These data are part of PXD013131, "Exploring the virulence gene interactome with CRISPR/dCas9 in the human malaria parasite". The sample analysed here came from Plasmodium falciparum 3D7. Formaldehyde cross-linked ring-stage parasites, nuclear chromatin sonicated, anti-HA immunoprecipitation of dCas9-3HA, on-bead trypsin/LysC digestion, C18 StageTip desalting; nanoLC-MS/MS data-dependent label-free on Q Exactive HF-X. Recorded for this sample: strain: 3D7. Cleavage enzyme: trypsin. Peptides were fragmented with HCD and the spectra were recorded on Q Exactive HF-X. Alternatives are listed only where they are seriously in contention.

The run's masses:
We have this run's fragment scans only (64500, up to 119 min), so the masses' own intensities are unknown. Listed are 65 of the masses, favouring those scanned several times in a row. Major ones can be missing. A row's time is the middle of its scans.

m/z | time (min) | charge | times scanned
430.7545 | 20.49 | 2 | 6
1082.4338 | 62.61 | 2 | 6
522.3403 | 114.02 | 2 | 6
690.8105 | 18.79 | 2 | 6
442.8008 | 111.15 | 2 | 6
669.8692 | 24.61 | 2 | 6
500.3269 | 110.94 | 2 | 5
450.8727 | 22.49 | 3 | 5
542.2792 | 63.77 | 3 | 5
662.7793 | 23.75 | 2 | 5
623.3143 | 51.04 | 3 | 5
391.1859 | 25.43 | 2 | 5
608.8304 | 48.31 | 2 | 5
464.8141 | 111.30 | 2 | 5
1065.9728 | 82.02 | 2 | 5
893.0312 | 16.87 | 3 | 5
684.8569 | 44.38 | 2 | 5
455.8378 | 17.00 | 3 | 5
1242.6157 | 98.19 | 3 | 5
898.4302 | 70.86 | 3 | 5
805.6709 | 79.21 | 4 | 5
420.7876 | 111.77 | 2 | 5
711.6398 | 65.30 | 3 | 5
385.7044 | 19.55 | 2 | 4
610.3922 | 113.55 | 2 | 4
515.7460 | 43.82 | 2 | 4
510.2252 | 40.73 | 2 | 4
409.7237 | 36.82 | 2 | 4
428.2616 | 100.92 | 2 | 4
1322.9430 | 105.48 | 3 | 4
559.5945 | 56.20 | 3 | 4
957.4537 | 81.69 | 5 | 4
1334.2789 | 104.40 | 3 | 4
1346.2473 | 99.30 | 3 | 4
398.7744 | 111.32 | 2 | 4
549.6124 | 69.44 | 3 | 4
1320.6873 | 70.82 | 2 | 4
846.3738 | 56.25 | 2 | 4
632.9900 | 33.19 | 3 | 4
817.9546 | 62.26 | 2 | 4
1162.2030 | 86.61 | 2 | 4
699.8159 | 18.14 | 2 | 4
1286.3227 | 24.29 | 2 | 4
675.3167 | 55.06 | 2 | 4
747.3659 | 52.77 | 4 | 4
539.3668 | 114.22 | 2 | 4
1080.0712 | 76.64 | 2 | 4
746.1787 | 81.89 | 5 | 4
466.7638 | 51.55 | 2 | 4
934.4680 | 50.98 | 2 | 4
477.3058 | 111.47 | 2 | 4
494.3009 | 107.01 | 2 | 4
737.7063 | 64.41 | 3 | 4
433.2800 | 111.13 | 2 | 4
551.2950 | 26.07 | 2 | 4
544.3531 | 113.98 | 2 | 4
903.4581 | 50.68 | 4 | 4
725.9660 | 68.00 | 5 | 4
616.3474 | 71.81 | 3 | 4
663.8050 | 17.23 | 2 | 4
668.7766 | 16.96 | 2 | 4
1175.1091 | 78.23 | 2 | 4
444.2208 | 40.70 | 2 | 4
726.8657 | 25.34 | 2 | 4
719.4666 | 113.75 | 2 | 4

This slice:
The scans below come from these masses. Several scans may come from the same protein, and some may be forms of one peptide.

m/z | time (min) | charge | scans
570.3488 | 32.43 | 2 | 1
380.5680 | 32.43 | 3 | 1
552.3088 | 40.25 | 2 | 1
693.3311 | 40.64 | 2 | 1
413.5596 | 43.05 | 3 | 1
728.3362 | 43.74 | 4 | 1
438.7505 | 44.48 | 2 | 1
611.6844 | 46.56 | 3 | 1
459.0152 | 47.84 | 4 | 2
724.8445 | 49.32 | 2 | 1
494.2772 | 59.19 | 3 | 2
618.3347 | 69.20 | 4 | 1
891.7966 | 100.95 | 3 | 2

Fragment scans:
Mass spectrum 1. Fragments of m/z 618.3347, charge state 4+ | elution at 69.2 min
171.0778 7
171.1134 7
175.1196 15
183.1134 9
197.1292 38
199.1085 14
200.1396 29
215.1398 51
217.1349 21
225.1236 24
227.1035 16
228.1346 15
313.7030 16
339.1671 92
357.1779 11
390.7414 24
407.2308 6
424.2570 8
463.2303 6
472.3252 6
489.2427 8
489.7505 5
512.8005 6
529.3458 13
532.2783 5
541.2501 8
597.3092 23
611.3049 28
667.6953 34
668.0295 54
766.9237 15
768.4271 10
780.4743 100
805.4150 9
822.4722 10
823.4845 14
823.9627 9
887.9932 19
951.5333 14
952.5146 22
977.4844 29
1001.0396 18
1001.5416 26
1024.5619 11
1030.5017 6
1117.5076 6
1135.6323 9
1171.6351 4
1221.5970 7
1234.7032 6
Candidate: ELNLPEEITNRHPFPGPGLAIR
Estimated probability: 99%
From: GMP synthase [glutamine-hydrolyzing] (GMPS, Q8IJR9)
Peak annotations: 171.1134 internal GL, 175.1196 y1, 199.1085 internal PE-CO, 200.1396 internal LN-CO, 215.1398 a2, 225.1236 b2-H2O, 227.1035 internal PE, 228.1346 internal LN, 313.7030 y6++, 339.1671 b3-H2O, 357.1779 b3, 390.7414 y8++, 472.3252 y4, 512.8005 y10++, 529.3458 y5, 667.6953 y18+++, 668.0295 y18+++ iso1, 766.9237 y14++, 780.4743 y8, 887.9932 y16++, 952.5146 y17++, 1001.0396 y18++, 1001.5416 y18++ iso1

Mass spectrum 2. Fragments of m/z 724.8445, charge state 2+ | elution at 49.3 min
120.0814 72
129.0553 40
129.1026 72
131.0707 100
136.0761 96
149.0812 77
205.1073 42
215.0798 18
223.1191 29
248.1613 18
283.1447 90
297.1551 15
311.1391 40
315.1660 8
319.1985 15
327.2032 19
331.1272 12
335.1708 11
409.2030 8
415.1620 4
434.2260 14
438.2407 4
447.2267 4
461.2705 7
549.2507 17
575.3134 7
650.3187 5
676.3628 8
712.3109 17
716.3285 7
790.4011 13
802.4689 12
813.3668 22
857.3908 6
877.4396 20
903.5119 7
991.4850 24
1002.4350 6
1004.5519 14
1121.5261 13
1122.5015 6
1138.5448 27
Candidate: YFFNSNTNSLNK
Estimated probability: 99%
From: RING-type E3 ubiquitin transferase (PF3D7_0826500, C0H4Y0)
Peak annotations: 120.0814 imm F, 129.1026 y1-H2O, 136.0761 imm Y, 283.1447 a2, 297.1551 internal NSL-H2O, 311.1391 b2, 315.1660 internal NSL, 461.2705 y4, 575.3134 y5, 676.3628 y6, 716.3285 precursor-NH3++, 790.4011 y7, 877.4396 y8, 991.4850 y9, 1121.5261 y10-NH3, 1138.5448 y10

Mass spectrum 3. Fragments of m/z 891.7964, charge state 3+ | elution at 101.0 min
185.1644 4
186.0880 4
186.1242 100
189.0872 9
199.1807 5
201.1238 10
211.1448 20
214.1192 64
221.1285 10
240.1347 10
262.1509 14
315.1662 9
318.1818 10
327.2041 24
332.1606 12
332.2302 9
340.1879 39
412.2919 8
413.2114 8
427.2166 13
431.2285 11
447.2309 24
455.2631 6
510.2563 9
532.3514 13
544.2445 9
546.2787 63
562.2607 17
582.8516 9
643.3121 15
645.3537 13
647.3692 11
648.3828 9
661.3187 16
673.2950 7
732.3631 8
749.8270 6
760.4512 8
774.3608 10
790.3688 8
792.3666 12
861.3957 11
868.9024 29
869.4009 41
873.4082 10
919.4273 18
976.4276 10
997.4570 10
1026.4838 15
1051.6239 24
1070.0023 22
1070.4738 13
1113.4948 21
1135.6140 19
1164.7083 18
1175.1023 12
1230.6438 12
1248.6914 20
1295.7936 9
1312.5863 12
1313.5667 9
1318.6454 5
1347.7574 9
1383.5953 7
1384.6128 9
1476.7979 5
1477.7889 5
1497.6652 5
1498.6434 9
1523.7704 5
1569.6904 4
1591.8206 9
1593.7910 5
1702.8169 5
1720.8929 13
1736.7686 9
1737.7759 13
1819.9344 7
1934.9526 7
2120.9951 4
Candidate: NVLGAVNADVEDEVLNNFIDSLKGK
Estimated probability: 99%
From: Large ribosomal subunit protein P2 (MAL3P3.19, O00806)
Peak annotations: 186.1242 a2, 214.1192 b2, 327.2041 b3, 332.2302 y3, 455.2631 b5, 532.3514 y5, 647.3692 y6, 760.4512 y7, 1135.6140 y10, 1230.6438 y23++, 1248.6914 y11, 1347.7574 y12, 1476.7979 y13, 1477.7889 y13 iso1, 1591.8206 y14, 1720.8929 y15, 1819.9344 y16, 1934.9526 y17

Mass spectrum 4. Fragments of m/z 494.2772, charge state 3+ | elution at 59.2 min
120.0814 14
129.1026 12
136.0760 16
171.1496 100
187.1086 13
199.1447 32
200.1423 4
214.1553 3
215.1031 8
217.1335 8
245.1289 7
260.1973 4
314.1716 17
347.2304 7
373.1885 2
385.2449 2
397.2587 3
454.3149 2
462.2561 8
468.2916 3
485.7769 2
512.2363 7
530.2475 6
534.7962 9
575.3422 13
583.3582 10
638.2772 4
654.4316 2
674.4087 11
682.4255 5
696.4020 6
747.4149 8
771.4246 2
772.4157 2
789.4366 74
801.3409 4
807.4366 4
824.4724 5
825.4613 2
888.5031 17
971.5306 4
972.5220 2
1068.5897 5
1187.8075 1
Candidate: VVDVPFQEVAHLK
Estimated probability: 99%
From: YTH domain-containing protein, putative (PF3D7_0309800, O77335)
Peak annotations: 120.0814 imm F, 129.1026 y1-H2O, 171.1496 a2, 187.1086 internal VD-CO, 199.1447 b2, 215.1031 internal VD, 217.1335 internal PF-CO, 245.1289 internal PF, 260.1973 y2, 314.1716 b3, 373.1885 internal PFQ, 397.2587 y3, 468.2916 y4, 534.7962 y9++, 696.4020 y6, 807.4366 y7-NH3, 824.4724 y7, 971.5306 y8, 1068.5897 y9

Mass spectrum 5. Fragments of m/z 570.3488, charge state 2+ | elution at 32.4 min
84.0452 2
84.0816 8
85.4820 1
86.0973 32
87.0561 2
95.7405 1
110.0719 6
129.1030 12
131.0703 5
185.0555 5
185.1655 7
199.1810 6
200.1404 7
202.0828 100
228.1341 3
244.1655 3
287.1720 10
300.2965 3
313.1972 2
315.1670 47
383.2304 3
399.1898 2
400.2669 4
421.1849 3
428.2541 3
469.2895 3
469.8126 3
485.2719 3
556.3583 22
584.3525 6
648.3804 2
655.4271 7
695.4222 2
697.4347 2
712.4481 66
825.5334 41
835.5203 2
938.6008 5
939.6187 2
Candidate: SNIIGVGVRPK
Estimated probability: 99%
From: 60S ribosomal protein L7a (PF3D7_1424400, Q8ILL2)
Peak annotations: 84.0816 imm K-NH3, 86.0973 imm L/I, 87.0561 imm N, 129.1030 y1-H2O, 185.0555 b2-NH3, 200.1404 internal NI-CO, 202.0828 b2, 228.1341 internal NI, 244.1655 y2, 287.1720 a3, 313.1972 internal GVR, 315.1670 b3, 400.2669 y3, 428.2541 b4, 469.8126 y9++, 485.2719 b5, 556.3583 y5, 655.4271 y6, 695.4222 y7-NH3, 712.4481 y7, 825.5334 y8

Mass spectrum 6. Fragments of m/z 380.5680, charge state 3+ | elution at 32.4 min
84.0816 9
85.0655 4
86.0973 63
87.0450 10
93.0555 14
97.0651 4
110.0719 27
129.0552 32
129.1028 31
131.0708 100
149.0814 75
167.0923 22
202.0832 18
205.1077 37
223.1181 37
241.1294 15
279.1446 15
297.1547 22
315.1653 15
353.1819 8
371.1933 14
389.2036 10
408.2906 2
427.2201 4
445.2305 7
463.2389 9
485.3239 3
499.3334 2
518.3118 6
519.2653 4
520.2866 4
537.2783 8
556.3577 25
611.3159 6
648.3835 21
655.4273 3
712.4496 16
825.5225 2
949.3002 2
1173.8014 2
The same neutral mass as scan 5, in a different charge state and at about the same time. The peaks in common include scan 5's b2, b3, y5, y6, y7 and y8.
Candidate: SNIIGVGVRPK
Estimated probability: 99%
From: 60S ribosomal protein L7a (PF3D7_1424400, Q8ILL2)
Peak annotations: 84.0816 imm K-NH3, 86.0973 imm L/I, 129.1028 y1-H2O, 202.0832 b2, 297.1547 b3-H2O, 315.1653 b3, 499.3334 y4, 518.3118 y10-NH3++, 556.3577 y5, 655.4273 y6, 712.4496 y7, 825.5225 y8

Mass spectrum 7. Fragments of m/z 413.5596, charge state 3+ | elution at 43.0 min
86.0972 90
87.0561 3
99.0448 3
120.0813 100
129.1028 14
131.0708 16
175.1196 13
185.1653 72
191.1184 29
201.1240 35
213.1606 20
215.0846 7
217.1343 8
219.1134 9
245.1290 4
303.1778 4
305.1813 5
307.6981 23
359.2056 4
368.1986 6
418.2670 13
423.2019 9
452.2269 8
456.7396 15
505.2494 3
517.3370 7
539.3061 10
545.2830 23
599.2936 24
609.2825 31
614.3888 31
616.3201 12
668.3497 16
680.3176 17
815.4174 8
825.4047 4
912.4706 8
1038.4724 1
Candidate: IVNPFEHVQR
Estimated probability: 99%
From: Aconitate hydratase (PF3D7_1342100, Q8IDR8)
Peak annotations: 86.0972 imm L/I, 87.0561 imm N, 120.0813 imm F, 175.1196 y1, 185.1653 a2, 213.1606 b2, 217.1343 internal PF-CO, 245.1290 internal PF, 303.1778 y2, 456.7396 y7++, 505.2494 y8-NH3++, 539.3061 y4, 668.3497 y5, 815.4174 y6, 912.4706 y7

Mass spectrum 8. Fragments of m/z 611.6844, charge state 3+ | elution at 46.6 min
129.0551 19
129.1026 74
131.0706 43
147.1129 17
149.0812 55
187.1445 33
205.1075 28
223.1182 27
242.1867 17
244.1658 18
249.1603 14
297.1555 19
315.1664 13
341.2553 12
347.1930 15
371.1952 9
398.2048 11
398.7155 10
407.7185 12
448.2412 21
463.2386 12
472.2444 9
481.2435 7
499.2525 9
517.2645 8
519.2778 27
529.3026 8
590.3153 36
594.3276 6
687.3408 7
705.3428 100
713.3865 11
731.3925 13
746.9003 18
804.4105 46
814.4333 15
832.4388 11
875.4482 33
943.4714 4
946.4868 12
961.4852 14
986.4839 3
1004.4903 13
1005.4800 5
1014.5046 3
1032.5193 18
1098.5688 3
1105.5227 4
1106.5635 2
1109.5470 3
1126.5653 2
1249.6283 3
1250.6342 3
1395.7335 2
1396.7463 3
Candidate: LKVPPSINQFNHTLPK
Estimated probability: 90%
From: 60S ribosomal protein L7a (PF3D7_1424400, Q8ILL2)
Peak annotations: 129.1026 y1-H2O, 147.1129 y1, 242.1867 b2, 244.1658 y2, 341.2553 b3, 746.9003 y13++, 1098.5688 y9, 1395.7335 y12, 1396.7463 y12 iso1
Probably mixed in: TLKGETTTEAVDAATAEK/3 at m/z 612.65, with 347.1930 y3, 448.2412 y4, 519.2778 y5, 529.3026 b5, 590.3153 y6, 705.3428 y7, 731.3925 b7, 804.4105 y8, 832.4388 b8, 875.4482 y9, 961.4852 b9, 1004.4903 y10, 1032.5193 b10

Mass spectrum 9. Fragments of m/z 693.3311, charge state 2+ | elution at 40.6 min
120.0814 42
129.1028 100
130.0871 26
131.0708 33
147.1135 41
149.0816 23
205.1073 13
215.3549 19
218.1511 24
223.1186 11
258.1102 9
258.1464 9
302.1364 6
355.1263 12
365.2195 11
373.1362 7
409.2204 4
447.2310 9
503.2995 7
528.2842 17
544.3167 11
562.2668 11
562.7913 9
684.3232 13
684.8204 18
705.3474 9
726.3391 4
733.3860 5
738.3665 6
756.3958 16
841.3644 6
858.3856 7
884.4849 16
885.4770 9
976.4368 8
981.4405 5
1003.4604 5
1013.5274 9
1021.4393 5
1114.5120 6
Candidate: EDQEKLDYFAK
Estimated probability: 99%
From: 60S ribosomal protein L7a (PF3D7_1424400, Q8ILL2)
Peak annotations: 120.0814 imm F, 129.1028 y1-H2O, 130.0871 y1-NH3, 147.1135 y1, 218.1511 y2, 258.1102 internal QE, 258.1464 internal EK, 355.1263 b3-H2O, 365.2195 y3, 373.1362 b3, 528.2842 y4, 562.7913 y9-NH3++, 684.3232 precursor-H2O++, 684.8204 precursor-NH3++, 726.3391 b6-NH3, 756.3958 y6, 841.3644 b7-NH3, 858.3856 b7, 884.4849 y7, 1013.5274 y8, 1021.4393 b8

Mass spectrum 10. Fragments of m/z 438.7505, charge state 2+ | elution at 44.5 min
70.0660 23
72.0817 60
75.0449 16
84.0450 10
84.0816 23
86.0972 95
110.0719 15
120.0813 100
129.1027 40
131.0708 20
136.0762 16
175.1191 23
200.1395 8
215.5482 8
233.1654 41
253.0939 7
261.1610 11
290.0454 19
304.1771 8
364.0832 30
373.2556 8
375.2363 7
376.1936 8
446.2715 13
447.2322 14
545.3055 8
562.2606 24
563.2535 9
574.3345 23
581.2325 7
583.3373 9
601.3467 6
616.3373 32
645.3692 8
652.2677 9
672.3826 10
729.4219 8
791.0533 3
Candidate: FLAGDVVR
Estimated probability: 98%
From: Chloroquine resistance transporter (CRT, Q8IBZ9)
Peak annotations: 72.0817 imm V, 86.0972 imm L/I, 120.0813 imm F, 175.1191 y1, 233.1654 a2, 261.1610 b2, 373.2556 y3, 545.3055 y5, 616.3373 y6, 729.4219 y7

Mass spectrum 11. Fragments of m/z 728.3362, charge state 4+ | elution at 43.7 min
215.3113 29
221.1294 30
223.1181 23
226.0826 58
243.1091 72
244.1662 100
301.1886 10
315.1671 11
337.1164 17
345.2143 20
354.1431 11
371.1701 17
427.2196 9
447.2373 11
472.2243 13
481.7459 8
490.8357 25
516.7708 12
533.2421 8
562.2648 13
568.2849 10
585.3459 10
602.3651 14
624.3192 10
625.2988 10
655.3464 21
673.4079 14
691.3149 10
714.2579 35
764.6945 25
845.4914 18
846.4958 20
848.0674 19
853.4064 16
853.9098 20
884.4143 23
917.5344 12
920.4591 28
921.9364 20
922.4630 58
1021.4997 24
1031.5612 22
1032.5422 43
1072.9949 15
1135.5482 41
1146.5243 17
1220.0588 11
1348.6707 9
Candidate: NQQTFFSNTHNENNVNTHQYFTPK
Estimated probability: 99%
From: Nuclear polyadenylated RNA-binding protein NAB2, putative (PF3D7_0623100, C6KT67)
Peak annotations: 226.0826 b2-NH3, 243.1091 b2, 244.1662 y2, 315.1671 internal VNT, 345.2143 y3, 354.1431 b3-NH3, 371.1701 b3, 472.2243 b4, 568.2849 y9++, 655.3464 y5, 764.6945 y19+++, 853.4064 y14++, 853.9098 y14++ iso1, 920.4591 y7, 921.9364 y15++, 1021.4997 y8, 1072.9949 y18++, 1135.5482 y9, 1146.5243 y19++, 1220.0588 y20++, 1348.6707 y11

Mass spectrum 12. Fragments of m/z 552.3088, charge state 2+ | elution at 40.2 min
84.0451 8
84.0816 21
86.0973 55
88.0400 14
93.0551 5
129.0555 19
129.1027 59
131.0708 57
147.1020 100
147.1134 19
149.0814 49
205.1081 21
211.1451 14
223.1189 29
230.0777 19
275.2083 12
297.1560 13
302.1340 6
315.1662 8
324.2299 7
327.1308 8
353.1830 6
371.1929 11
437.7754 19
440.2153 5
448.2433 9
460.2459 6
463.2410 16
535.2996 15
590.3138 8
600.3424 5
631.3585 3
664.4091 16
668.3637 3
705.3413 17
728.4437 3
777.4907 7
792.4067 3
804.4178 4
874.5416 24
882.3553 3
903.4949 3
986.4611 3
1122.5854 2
Candidate: DNPLIFEKK
Estimated probability: 99%
From: 60S ribosomal protein L7a (PF3D7_1424400, Q8ILL2)
Peak annotations: 84.0451 imm E-H2O, 84.0816 imm K-NH3, 86.0973 imm L/I, 88.0400 a1, 129.1027 y1-H2O, 147.1134 y1, 230.0777 b2, 275.2083 y2, 324.2299 internal PLI, 327.1308 b3, 437.7754 y7++, 440.2153 b4, 600.3424 internal PLIFE, 664.4091 y5, 777.4907 y6, 874.5416 y7

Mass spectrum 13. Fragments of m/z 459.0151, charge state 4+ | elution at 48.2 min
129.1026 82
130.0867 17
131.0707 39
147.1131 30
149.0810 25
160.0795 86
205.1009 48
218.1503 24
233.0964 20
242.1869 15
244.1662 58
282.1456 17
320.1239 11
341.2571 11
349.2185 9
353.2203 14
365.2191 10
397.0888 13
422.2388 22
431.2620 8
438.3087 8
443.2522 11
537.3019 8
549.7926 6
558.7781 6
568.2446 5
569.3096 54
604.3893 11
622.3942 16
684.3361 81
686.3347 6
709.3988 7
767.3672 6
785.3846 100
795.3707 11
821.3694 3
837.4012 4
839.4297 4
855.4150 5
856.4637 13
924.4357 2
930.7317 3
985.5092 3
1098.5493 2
Same neutral mass as scan 8, at another charge, but 2 min later. The peaks in common include scan 8's b2, b3, y1 and y2.
Candidate: LKVPPSINQFNHTLPK
Estimated probability: 99%
From: 60S ribosomal protein L7a (PF3D7_1424400, Q8ILL2)
Peak annotations: 129.1026 y1-H2O, 130.0867 y1-NH3, 147.1131 y1, 242.1869 b2, 244.1662 y2, 282.1456 internal PPS, 341.2571 b3, 438.3087 b4, 549.7926 y9++, 604.3893 b6-H2O, 622.3942 b6, 709.3988 y6, 856.4637 y7

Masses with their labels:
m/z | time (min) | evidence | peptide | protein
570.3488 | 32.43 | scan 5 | SNIIGVGVRPK | 60S ribosomal protein L7a (Q8ILL2)
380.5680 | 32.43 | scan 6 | SNIIGVGVRPK | 60S ribosomal protein L7a (Q8ILL2)
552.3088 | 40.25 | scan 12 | DNPLIFEKK | 60S ribosomal protein L7a (Q8ILL2)
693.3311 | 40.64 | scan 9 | EDQEKLDYFAK | 60S ribosomal protein L7a (Q8ILL2)
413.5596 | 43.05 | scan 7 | IVNPFEHVQR | Aconitate hydratase (Q8IDR8)
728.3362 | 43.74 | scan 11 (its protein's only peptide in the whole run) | NQQTFFSNTHNENNVNTHQYFTPK | Nuclear polyadenylated RNA-binding protein NAB2, putative (C6KT67) (rests on one peptide)
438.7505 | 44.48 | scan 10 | FLAGDVVR | CRT
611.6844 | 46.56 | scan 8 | LKVPPSINQFNHTLPK | 60S ribosomal protein L7a (Q8ILL2)
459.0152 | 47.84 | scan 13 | LKVPPSINQFNHTLPK | 60S ribosomal protein L7a (Q8ILL2)
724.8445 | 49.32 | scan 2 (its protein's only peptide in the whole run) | YFFNSNTNSLNK | RING-type E3 ubiquitin transferase (C0H4Y0) (rests on one peptide)
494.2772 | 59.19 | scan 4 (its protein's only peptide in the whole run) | VVDVPFQEVAHLK | YTH domain-containing protein, putative (O77335) (rests on one peptide)
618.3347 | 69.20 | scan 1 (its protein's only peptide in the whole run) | ELNLPEEITNRHPFPGPGLAIR | GMPS (rests on one peptide)
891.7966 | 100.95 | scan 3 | NVLGAVNADVEDEVLNNFIDSLKGK | MAL3P3.19

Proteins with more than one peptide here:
- Scans 5, 6, 8, 9, 12 and 13: 4 peptides of 60S ribosomal protein L7a (PF3D7_1424400, Q8ILL2). These scans cover residues 41-49, 52-62, 88-103 and 223-233 of its 283 residues.